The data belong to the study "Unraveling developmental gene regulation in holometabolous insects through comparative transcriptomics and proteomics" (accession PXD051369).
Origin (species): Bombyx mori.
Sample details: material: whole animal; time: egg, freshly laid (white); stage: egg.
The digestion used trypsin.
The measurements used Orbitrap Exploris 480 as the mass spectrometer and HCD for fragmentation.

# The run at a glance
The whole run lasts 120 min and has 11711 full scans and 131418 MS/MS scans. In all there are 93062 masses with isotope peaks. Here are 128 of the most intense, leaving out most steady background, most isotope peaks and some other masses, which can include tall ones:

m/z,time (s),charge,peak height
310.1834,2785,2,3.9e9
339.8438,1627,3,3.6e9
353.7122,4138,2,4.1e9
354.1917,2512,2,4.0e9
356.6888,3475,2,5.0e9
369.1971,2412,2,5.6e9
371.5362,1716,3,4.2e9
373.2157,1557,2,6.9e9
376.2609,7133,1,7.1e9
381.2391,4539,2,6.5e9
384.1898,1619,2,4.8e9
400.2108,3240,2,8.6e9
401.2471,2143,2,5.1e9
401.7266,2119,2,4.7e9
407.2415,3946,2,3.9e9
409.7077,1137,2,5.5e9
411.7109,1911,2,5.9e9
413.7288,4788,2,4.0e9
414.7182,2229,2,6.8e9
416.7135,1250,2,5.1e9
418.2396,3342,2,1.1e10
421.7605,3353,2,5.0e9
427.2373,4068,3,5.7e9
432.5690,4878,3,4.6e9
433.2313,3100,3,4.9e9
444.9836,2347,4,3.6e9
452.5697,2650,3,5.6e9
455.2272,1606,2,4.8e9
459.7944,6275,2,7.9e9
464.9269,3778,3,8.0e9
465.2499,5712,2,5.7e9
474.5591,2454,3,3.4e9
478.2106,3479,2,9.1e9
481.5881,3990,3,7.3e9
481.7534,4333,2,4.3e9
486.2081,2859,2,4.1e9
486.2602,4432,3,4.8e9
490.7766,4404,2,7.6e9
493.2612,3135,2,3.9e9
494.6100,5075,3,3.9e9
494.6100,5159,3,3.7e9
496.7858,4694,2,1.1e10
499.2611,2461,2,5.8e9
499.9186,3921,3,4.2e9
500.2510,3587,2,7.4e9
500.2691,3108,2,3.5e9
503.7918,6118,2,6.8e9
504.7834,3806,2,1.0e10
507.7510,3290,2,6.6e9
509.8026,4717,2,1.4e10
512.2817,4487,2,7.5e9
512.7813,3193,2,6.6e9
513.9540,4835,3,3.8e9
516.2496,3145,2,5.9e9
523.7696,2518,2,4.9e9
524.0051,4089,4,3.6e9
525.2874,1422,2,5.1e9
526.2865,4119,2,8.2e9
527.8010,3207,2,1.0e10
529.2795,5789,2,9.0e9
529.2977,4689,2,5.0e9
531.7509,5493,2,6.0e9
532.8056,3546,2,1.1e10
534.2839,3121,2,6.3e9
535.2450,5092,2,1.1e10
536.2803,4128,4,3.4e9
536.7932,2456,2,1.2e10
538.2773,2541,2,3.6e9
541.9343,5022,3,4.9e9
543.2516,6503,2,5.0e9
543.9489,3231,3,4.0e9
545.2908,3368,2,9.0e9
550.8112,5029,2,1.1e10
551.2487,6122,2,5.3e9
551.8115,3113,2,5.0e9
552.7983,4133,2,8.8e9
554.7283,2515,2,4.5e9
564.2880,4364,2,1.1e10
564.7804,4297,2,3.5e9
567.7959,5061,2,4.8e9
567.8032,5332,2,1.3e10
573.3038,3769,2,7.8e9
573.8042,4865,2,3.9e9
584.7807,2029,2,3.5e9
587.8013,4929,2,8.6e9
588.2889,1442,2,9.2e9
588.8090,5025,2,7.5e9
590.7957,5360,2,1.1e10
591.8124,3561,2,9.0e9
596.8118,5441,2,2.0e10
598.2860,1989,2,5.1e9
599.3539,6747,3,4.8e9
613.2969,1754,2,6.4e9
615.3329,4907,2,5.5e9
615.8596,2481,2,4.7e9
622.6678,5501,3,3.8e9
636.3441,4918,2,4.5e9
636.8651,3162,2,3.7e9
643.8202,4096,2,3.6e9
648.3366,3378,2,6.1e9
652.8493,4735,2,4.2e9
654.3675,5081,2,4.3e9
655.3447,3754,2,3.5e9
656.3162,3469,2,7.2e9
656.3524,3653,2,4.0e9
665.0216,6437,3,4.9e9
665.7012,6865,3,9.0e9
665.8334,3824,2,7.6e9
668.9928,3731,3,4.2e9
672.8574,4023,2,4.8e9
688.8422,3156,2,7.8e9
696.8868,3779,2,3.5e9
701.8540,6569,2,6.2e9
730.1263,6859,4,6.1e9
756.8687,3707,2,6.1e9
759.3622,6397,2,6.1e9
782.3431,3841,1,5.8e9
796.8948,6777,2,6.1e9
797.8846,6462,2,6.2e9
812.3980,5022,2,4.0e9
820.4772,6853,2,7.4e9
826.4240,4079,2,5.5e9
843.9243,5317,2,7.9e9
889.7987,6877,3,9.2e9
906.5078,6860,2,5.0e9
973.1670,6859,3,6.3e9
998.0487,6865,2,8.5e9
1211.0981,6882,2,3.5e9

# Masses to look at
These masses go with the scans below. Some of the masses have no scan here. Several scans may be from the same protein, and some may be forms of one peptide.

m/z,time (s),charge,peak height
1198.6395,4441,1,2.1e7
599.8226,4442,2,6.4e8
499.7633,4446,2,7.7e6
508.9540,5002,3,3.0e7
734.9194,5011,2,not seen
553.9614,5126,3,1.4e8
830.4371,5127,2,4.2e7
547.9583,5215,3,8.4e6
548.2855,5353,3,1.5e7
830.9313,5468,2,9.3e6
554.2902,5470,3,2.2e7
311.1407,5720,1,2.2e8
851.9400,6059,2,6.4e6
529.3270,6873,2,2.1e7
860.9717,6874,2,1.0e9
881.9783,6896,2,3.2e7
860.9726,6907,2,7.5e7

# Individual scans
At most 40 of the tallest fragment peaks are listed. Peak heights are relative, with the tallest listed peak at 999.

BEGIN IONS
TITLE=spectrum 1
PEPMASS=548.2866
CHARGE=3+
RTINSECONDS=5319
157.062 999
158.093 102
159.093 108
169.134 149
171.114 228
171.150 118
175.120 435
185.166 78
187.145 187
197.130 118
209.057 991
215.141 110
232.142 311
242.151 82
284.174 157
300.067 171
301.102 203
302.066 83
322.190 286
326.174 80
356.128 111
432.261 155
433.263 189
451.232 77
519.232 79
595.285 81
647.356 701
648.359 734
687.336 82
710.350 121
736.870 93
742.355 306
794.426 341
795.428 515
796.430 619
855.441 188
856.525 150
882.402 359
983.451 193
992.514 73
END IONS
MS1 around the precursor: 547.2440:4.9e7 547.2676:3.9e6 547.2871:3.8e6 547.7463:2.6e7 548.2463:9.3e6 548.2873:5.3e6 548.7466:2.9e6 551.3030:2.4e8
Interpreted peaks:
* 158.093 = y1-NH3
* 171.114 = b2
* 175.120 = y1
* 232.142 = y2
* 595.285 = y5
* 687.336 = y12 2+
* 736.870 = y13 2+
* 742.355 = y6
* 855.441 = y7
Putative IDs: {"AVVVN(-17.03)GQHIFTFDGR": "low, 45%", "AVVVNGQ(-17.03)HIFTFDGR": "very low, 30%", "none of these": "very low, 25%"}

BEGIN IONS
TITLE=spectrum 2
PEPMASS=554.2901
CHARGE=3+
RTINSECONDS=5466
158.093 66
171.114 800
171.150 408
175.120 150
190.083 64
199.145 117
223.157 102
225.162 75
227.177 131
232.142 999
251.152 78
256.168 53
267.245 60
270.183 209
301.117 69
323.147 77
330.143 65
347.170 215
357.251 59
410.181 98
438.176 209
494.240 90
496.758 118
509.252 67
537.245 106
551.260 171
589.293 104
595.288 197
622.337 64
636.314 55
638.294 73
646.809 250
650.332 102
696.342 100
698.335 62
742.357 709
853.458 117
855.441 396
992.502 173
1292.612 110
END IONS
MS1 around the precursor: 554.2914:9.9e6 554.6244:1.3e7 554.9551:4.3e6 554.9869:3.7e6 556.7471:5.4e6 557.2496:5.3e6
Interpreted peaks:
* 158.093 = y1-NH3
* 171.114 = b2
* 171.150 = internal-VV-CO
* 175.120 = y1
* 199.145 = internal-VV
* 223.157 = internal-HI-CO
* 232.142 = y2
* 251.152 = internal-HI
* 270.183 = b3
* 301.117 = internal-N(+0.98)GQ
* 323.147 = internal-GQH
* 330.143 = y3-NH3
* 347.170 = y3
* 438.176 = internal-N(+0.98)GQH
* 494.240 = y4
* 496.758 = y8 2+
* 589.293 = y10 2+
* 595.288 = y5
* 638.294 = y11-NH3 2+
* 646.809 = y11 2+
* 696.342 = y12 2+
* 742.357 = y6
* 855.441 = y7
* 992.502 = y8
* 1292.612 = y11
Putative IDs: {"AVVVN(+0.98)GQHIFTFDGR": "very high, 99%"}

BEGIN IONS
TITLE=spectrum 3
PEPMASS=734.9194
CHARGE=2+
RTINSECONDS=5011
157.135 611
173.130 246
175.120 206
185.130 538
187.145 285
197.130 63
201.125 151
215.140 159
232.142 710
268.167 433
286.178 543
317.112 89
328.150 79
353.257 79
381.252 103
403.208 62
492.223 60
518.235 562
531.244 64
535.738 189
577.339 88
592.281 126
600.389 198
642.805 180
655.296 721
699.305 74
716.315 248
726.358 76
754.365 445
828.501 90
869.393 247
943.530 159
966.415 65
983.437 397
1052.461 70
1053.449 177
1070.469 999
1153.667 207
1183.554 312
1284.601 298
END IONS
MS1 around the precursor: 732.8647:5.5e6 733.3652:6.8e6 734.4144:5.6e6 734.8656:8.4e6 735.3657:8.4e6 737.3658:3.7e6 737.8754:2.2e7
Interpreted peaks:
* 173.130 = a2
* 175.120 = y1
* 201.125 = b2
* 577.339 = y10 2+
* 600.389 = y5
* 828.501 = y7
* 943.530 = y8
* 1153.667 = y10
Putative IDs: {"SINPLDEVPSKLR at M+1": "high, 90%"}

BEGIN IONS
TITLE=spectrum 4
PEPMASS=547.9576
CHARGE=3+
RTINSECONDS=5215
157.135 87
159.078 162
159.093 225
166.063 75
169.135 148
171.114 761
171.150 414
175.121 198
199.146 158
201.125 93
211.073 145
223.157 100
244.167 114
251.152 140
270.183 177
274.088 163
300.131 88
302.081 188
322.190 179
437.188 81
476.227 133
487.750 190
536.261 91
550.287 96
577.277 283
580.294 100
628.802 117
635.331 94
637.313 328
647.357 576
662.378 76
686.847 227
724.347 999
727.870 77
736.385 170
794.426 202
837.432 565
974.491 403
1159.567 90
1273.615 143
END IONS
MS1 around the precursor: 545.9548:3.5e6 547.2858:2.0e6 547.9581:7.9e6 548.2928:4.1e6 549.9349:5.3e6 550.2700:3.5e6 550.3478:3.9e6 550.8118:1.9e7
Relative to scan 2, the neutral mass is about 19.00 Da lighter. Recurring here: that scan's b2, b3 and y1. Shifted by that mass, divided by the ion's charge: scan 2's y11 to 1273.615, y11 2+ to 637.313, y12 2+ to 686.847.
Interpreted peaks:
* 171.114 = b2
* 171.150 = internal-VV-CO
* 175.121 = y1
* 199.146 = internal-VV
* 223.157 = internal-HI-CO
* 251.152 = internal-HI
* 270.183 = b3
* 300.131 = internal-NGQ
* 476.227 = y4
* 487.750 = y8 2+
* 577.277 = y5
* 580.294 = y10 2+
* 628.802 = y11-NH3 2+
* 637.313 = y11 2+
* 686.847 = y12 2+
* 724.347 = y6
* 727.870 = y13-NH3 2+
* 736.385 = y13 2+
* 837.432 = y7
* 974.491 = y8
* 1159.567 = y10
* 1273.615 = y11
Putative IDs: {"AVVVNGQHIFTFD(-18.01)GR": "high, 85%", "none of these": "very low, 15%"}

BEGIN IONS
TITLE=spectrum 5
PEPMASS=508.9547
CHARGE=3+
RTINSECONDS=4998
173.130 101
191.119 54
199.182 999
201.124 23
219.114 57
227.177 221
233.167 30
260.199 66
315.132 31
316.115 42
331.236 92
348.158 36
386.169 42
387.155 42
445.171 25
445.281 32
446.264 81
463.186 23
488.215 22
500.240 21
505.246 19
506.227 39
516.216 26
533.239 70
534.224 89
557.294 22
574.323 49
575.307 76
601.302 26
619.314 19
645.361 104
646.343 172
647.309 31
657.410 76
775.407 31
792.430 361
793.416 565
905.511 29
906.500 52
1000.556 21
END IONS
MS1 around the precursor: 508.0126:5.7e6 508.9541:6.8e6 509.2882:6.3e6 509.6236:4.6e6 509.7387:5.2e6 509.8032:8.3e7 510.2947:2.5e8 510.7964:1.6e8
Interpreted peaks:
* 173.130 = a2
* 201.124 = b2
* 619.314 = b11 2+
* 657.410 = y5
* 1000.556 = y8
Putative IDs: {"SINPLDEVPSK(+57.02)LR": "very low, 30%", "MTATTILHPLDLAK": "very low, 25%", "none of these": "low, 45%"}

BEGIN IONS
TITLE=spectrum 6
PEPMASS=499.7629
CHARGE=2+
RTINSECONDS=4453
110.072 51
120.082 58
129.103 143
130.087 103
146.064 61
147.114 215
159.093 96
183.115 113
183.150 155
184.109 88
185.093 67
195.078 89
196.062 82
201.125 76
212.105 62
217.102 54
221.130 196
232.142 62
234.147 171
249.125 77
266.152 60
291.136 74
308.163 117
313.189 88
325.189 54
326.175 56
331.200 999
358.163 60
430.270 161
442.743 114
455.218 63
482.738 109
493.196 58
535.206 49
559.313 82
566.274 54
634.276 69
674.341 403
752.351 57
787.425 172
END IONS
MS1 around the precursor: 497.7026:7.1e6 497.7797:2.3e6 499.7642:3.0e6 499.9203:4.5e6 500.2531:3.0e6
Interpreted peaks:
* 129.103 = y1-H2O
* 130.087 = y1-NH3
* 147.114 = y1
* 184.109 = a2
* 185.093 = internal-PS
* 195.078 = b2-NH3
* 212.105 = b2
* 234.147 = y2
* 308.163 = b3-NH3
* 313.189 = y3-H2O
* 325.189 = b3
* 326.175 = internal-PLD
* 331.200 = y3
* 358.163 = internal-LDE
* 430.270 = y4
* 442.743 = y8 2+
* 455.218 = internal-PLDE
* 559.313 = y5
* 674.341 = y6
* 787.425 = y7
Putative IDs: {"NPLDEVPSK": "very high, 99%"}

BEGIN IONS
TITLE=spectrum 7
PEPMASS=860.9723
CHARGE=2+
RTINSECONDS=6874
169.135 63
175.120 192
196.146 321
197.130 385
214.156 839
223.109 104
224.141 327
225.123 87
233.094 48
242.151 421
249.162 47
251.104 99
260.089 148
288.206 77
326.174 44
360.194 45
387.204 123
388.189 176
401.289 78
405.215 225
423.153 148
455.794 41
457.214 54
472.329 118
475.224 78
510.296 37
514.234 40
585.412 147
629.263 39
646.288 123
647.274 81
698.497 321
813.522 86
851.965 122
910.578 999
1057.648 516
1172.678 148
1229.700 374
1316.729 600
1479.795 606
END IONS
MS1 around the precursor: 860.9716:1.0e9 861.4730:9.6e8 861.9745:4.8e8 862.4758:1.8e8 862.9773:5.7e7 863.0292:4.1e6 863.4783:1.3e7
Interpreted peaks:
* 175.120 = y1
* 214.156 = a2
* 223.109 = internal-YS-CO
* 224.141 = b2-H2O
* 225.123 = b2-NH3
* 233.094 = internal-YS-H2O
* 242.151 = b2
* 251.104 = internal-YS
* 260.089 = internal-SGD
* 288.206 = y2
* 326.174 = internal-PDI
* 387.204 = b3-H2O
* 388.189 = b3-NH3
* 401.289 = y3
* 405.215 = b3
* 423.153 = internal-YSGD
* 455.794 = y8 2+
* 472.329 = y4
* 475.224 = b4-NH3
* 510.296 = internal-PDILA
* 585.412 = y5
* 646.288 = b6-H2O
* 647.274 = b6-NH3
* 698.497 = y6
* 813.522 = y7
* 851.965 = parent-H2O 2+
* 910.578 = y8
* 1057.648 = y9
* 1172.678 = y10
* 1229.700 = y11
* 1316.729 = y12
* 1479.795 = y13
Putative IDs: {"QLYSGDFPDILALLR": "very high, 99%"}

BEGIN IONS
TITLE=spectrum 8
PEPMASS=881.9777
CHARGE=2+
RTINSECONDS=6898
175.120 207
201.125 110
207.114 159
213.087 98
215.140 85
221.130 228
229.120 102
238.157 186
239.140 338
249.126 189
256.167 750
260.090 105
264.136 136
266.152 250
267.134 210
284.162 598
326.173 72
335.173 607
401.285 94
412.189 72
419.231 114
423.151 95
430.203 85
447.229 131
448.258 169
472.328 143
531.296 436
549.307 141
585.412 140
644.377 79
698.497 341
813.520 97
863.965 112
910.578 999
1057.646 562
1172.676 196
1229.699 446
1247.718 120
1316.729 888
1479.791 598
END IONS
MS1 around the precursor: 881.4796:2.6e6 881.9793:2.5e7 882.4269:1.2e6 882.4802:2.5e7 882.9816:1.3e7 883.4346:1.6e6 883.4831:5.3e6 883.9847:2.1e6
Interpreted peaks:
* 175.120 = y1
* 201.125 = internal-DI-CO
* 213.087 = internal-PD
* 229.120 = internal-DI
* 256.167 = a2
* 260.090 = internal-SGD
* 266.152 = b2-H2O
* 267.134 = b2-NH3
* 284.162 = b2
* 326.173 = internal-PDI
* 401.285 = y3
* 419.231 = a3
* 423.151 = internal-YSGD
* 430.203 = b3-NH3
* 447.229 = b3
* 472.328 = y4
* 585.412 = y5
* 698.497 = y6
* 813.520 = y7
* 910.578 = y8
* 1057.646 = y9
* 1172.676 = y10
* 1229.699 = y11
* 1316.729 = y12
* 1479.791 = y13
Putative IDs: {"(+42.01)-QLYSGDFPDILALLR": "very low, 30%", "none of these": "moderate, 70%"}

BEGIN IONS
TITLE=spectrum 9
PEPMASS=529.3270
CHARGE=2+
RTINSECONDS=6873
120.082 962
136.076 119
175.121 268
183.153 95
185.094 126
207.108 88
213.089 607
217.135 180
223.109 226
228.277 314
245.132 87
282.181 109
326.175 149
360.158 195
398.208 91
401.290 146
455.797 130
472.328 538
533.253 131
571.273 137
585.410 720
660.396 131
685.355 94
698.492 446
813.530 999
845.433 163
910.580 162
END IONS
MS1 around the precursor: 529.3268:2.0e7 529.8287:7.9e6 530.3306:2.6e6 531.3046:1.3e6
Against scan 7, the neutral mass is about 663.29 Da lighter. The two peak together, so the shorter may have broken off the longer in the ion source. Shared peaks include scan 7's y1, y3, y4, y5, y6, y7, y8 and y8 2+.
Interpreted peaks:
* 120.082 = immonium F
* 175.121 = y1
* 185.094 = internal-PD-CO
* 213.089 = internal-PD
* 217.135 = a2
* 245.132 = b2
* 326.175 = internal-PDI
* 360.158 = b3
* 401.290 = y3
* 455.797 = y8 2+
* 472.328 = y4
* 585.410 = y5
* 698.492 = y6
* 813.530 = y7
* 910.580 = y8
Putative IDs: {"FPDILALLR": "very high, 99%"}

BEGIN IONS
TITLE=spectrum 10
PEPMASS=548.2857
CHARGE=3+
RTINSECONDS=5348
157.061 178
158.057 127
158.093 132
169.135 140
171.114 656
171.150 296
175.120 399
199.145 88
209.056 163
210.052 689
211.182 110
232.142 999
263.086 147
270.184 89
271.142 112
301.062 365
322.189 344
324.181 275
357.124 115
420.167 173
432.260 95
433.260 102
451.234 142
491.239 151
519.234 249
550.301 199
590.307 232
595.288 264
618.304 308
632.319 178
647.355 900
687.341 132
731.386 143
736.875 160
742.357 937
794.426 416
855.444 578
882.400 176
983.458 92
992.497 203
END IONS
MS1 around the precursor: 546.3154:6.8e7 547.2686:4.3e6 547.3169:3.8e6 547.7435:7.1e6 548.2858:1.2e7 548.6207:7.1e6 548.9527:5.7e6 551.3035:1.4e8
Interpreted peaks:
* 158.093 = y1-NH3
* 171.114 = b2
* 171.150 = internal-VV-CO
* 175.120 = y1
* 199.145 = internal-VV
* 232.142 = y2
* 270.184 = b3
* 420.167 = internal-N(-17.03)GQH
* 595.288 = y5
* 687.341 = y12 2+
* 736.875 = y13 2+
* 742.357 = y6
* 855.444 = y7
* 992.497 = y8
Putative IDs: {"AVVVN(-17.03)GQHIFTFDGR": "low, 45%", "AVVVNGQ(-17.03)HIFTFDGR": "very low, 25%", "none of these": "very low, 30%"}

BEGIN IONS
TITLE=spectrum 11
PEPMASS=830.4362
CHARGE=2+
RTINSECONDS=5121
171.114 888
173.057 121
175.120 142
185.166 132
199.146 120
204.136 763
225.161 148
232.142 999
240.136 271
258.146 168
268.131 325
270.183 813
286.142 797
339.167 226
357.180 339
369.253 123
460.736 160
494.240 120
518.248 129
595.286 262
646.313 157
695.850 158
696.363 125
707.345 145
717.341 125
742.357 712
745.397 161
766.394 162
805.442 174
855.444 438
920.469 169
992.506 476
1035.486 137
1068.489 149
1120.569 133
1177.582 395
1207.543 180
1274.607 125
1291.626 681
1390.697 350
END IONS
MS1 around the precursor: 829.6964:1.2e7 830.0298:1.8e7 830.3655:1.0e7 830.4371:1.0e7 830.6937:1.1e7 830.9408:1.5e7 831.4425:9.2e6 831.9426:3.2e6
Relative to scan 2, this peptide measures about 0.99 Da lighter. Shared peaks include that scan's b3, y1, y2, y4, y5, y6, y7 and y8. Shifted by that mass, divided by the ion's charge: scan 2's y11 to 1291.626, y11 2+ to 646.313, y12 2+ to 695.850.
Interpreted peaks:
* 171.114 = b2
* 173.057 = internal-DG
* 175.120 = y1
* 199.146 = internal-VV
* 232.142 = y2
* 270.183 = b3
* 369.253 = b4
* 494.240 = y4
* 595.286 = y5
* 646.313 = y11 2+
* 695.850 = y12 2+
* 742.357 = y6
* 805.442 = b8
* 855.444 = y7
* 992.506 = y8
* 1120.569 = y9
* 1177.582 = y10
* 1274.607 = y11-NH3
* 1291.626 = y11
* 1390.697 = y12
Putative IDs: {"AVVVNGQHIFTFDGR": "very high, 99%"}

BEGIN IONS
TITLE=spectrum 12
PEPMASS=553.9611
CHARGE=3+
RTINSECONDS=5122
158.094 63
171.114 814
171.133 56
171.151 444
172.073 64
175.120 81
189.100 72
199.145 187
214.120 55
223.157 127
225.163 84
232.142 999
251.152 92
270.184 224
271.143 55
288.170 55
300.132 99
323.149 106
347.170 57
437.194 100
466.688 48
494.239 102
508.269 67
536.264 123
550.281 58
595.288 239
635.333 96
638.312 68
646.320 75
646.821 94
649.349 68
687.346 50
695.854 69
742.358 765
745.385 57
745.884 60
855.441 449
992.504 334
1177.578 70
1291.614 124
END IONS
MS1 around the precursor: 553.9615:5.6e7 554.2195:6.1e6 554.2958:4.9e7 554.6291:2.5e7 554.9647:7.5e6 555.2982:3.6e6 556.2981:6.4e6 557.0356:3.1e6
The same neutral mass as scan 11, in a different charge state and at about the same time. The peaks in common include that scan's y4, y5, y6, y7, y8, y10, y11 2+ and y12 2+.
Interpreted peaks:
* 158.094 = y1-NH3
* 171.114 = b2
* 171.151 = internal-VV-CO
* 172.073 = internal-NG
* 175.120 = y1
* 199.145 = internal-VV
* 214.120 = internal-VN
* 223.157 = internal-HI-CO
* 232.142 = y2
* 251.152 = internal-HI
* 270.184 = b3
* 271.143 = internal-VNG
* 300.132 = internal-NGQ
* 323.149 = internal-GQH
* 347.170 = y3
* 437.194 = internal-NGQH
* 494.239 = y4
* 595.288 = y5
* 646.320 = y11 2+
* 646.821 = y11 2+ M+1
* 687.346 = y12-NH3 2+
* 695.854 = y12 2+
* 742.358 = y6
* 745.385 = y13 2+
* 745.884 = y13 2+ M+1
* 855.441 = y7
* 992.504 = y8
* 1177.578 = y10
Putative IDs: {"AVVVNGQHIFTFDGR": "very high, 99%"}

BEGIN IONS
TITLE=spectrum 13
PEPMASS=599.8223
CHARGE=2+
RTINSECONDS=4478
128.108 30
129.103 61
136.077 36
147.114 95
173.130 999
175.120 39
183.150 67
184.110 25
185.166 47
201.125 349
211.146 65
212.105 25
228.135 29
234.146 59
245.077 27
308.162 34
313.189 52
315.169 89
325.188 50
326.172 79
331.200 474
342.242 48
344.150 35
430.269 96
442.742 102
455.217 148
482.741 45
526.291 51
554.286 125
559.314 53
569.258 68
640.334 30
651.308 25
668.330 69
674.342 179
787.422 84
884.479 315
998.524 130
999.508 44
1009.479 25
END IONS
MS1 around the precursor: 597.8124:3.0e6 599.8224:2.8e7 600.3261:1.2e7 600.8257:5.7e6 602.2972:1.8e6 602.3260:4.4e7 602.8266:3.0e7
Against scan 6, this peptide measures about 200.12 Da heavier. The peaks in common include scan 6's y1, y2, y3, y4, y5, y6, y7 and y8 2+.
Interpreted peaks:
* 129.103 = y1-H2O
* 147.114 = y1
* 173.130 = a2
* 183.150 = internal-PL-CO
* 184.110 = internal-NP-CO
* 201.125 = b2
* 211.146 = internal-PL
* 212.105 = internal-NP
* 228.135 = internal-IN
* 234.146 = y2
* 245.077 = internal-DE
* 313.189 = y3-H2O
* 315.169 = b3
* 325.188 = internal-INP
* 326.172 = internal-PLD
* 331.200 = y3
* 344.150 = internal-DEV
* 430.269 = y4
* 442.742 = y8 2+
* 455.217 = internal-PLDE
* 554.286 = internal-PLDEV
* 559.314 = y5
* 640.334 = b6
* 674.342 = y6
* 787.422 = y7
* 884.479 = y8
* 998.524 = y9
Putative IDs: {"SINPLDEVPSK": "very high, 99%"}

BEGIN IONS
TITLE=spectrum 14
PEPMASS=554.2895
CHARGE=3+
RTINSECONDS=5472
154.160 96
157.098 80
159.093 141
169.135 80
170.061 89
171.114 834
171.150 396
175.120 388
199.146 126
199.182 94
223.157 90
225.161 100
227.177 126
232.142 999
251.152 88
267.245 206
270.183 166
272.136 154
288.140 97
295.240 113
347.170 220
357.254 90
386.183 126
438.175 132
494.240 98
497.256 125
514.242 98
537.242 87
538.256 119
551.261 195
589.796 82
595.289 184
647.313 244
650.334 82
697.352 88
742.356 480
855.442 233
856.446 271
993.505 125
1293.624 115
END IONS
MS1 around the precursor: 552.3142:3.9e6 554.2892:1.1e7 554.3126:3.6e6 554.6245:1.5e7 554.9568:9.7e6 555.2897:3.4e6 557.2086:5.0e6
The same precursor as scan 2 and at about the same time. Shared peaks include scan 2's b3, y1, y2, y3, y4, y5, y6 and y7.
Interpreted peaks:
* 171.114 = b2
* 171.150 = internal-VV-CO
* 175.120 = y1
* 199.146 = internal-VV
* 223.157 = internal-HI-CO
* 232.142 = y2
* 251.152 = internal-HI
* 270.183 = b3
* 347.170 = y3
* 438.175 = internal-N(+0.98)GQH
* 494.240 = y4
* 595.289 = y5
* 742.356 = y6
* 855.442 = y7
Putative IDs: {"AVVVN(+0.98)GQHIFTFDGR": "moderate, 75%", "AVVVNGQ(+0.98)HIFTFDGR": "very low, 20%"}

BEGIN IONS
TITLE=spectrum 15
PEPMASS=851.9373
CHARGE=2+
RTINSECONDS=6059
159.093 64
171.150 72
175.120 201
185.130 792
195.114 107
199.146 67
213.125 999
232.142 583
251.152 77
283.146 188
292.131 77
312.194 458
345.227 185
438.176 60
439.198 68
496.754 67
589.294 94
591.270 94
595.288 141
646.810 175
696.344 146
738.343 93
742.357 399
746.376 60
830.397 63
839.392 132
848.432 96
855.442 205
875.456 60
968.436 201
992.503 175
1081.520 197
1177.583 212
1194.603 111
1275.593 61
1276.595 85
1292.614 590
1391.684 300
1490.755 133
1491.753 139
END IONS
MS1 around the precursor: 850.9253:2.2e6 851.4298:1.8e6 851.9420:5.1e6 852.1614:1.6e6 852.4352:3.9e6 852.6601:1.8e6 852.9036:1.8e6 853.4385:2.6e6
Compared with scan 12, the neutral mass is about 43.00 Da heavier. Shared peaks include that scan's y1, y2, y5, y6, y7, y8 and y10.
Interpreted peaks:
* 175.120 = y1
* 232.142 = y2
* 496.754 = y8 2+
* 589.294 = y10 2+
* 595.288 = y5
* 742.357 = y6
* 855.442 = y7
* 992.503 = y8
* 1177.583 = y10
Putative IDs: {"(+43.01)-AVVVNGQHIFTFDGR": "moderate, 80%", "none of these": "very low, 20%"}

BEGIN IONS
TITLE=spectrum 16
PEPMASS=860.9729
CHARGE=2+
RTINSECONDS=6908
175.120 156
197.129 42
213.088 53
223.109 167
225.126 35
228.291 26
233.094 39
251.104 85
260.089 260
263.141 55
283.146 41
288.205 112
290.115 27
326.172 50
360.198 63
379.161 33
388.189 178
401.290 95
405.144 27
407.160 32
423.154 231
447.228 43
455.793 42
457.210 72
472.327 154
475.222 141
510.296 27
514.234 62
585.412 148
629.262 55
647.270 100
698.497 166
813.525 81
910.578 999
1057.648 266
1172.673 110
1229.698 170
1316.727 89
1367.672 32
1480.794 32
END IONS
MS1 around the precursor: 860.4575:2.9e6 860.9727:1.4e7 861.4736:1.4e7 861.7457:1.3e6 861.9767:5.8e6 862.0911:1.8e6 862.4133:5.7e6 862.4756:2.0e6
The same precursor as scan 7. Shared peaks include scan 7's y6, y7, y8, y8 2+, y9, y10, y11 and y12.
Interpreted peaks:
* 175.120 = y1
* 213.088 = internal-PD
* 223.109 = internal-YS-CO
* 225.126 = b2-NH3
* 233.094 = internal-YS-H2O
* 251.104 = internal-YS
* 260.089 = internal-SGD
* 288.205 = y2
* 326.172 = internal-PDI
* 388.189 = b3-NH3
* 401.290 = y3
* 407.160 = internal-SGDF
* 423.154 = internal-YSGD
* 455.793 = y8 2+
* 472.327 = y4
* 475.222 = b4-NH3
* 510.296 = internal-PDILA
* 585.412 = y5
* 647.270 = b6-NH3
* 698.497 = y6
* 813.525 = y7
* 910.578 = y8
* 1057.648 = y9
* 1172.673 = y10
* 1229.698 = y11
* 1316.727 = y12
Putative IDs: {"QLYSGDFPDILALLR": "very high, 99%"}

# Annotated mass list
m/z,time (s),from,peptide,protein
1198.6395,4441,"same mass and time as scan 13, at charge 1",SINPLDEVPSK,Apolipophorins (A0A8R2AKU9)
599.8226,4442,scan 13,SINPLDEVPSK,Apolipophorins (A0A8R2AKU9)
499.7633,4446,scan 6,NPLDEVPSK,Apolipophorins (A0A8R2AKU9)
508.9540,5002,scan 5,SINPLDEVPSK(+57.02)LR (only a guess),"Apolipophorins (A0A8R2AKU9), if the peptide is right"
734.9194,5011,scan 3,SINPLDEVPSKLR at M+1,Apolipophorins (A0A8R2AKU9)
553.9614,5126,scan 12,AVVVNGQHIFTFDGR,Apolipophorins (A0A8R2AKU9)
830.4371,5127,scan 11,AVVVNGQHIFTFDGR,Apolipophorins (A0A8R2AKU9)
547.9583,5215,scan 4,AVVVNGQHIFTFD(-18.01)GR,Apolipophorins (A0A8R2AKU9)
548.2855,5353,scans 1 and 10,AVVVN(-17.03)GQHIFTFDGR (only a guess),"Apolipophorins (A0A8R2AKU9), if the peptide is right"
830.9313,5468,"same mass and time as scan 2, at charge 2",AVVVN(+0.98)GQHIFTFDGR,Apolipophorins (A0A8R2AKU9)
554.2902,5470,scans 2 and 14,AVVVN(+0.98)GQHIFTFDGR,Apolipophorins (A0A8R2AKU9)
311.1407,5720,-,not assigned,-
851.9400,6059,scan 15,(+43.01)-AVVVNGQHIFTFDGR (uncertain),"Apolipophorins (A0A8R2AKU9), if the peptide is right"
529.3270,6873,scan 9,FPDILALLR,Apolipophorins (A0A8R2AKU9)
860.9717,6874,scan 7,QLYSGDFPDILALLR,Apolipophorins (A0A8R2AKU9)
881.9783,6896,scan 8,(+42.01)-QLYSGDFPDILALLR (only a guess),"Apolipophorins (A0A8R2AKU9), if the peptide is right"
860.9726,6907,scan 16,QLYSGDFPDILALLR,Apolipophorins (A0A8R2AKU9)

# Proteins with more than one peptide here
- Scans 2, 3, 4, 6, 7, 9, 11, 12, 13, 14 and 16: 6 peptides of Apolipophorins (A0A8R2AKU9). These scans cover residues 2710-2724 and 2730-2757 of its 3314 residues. Scans 1, 5, 8, 10 and 15 may belong here too.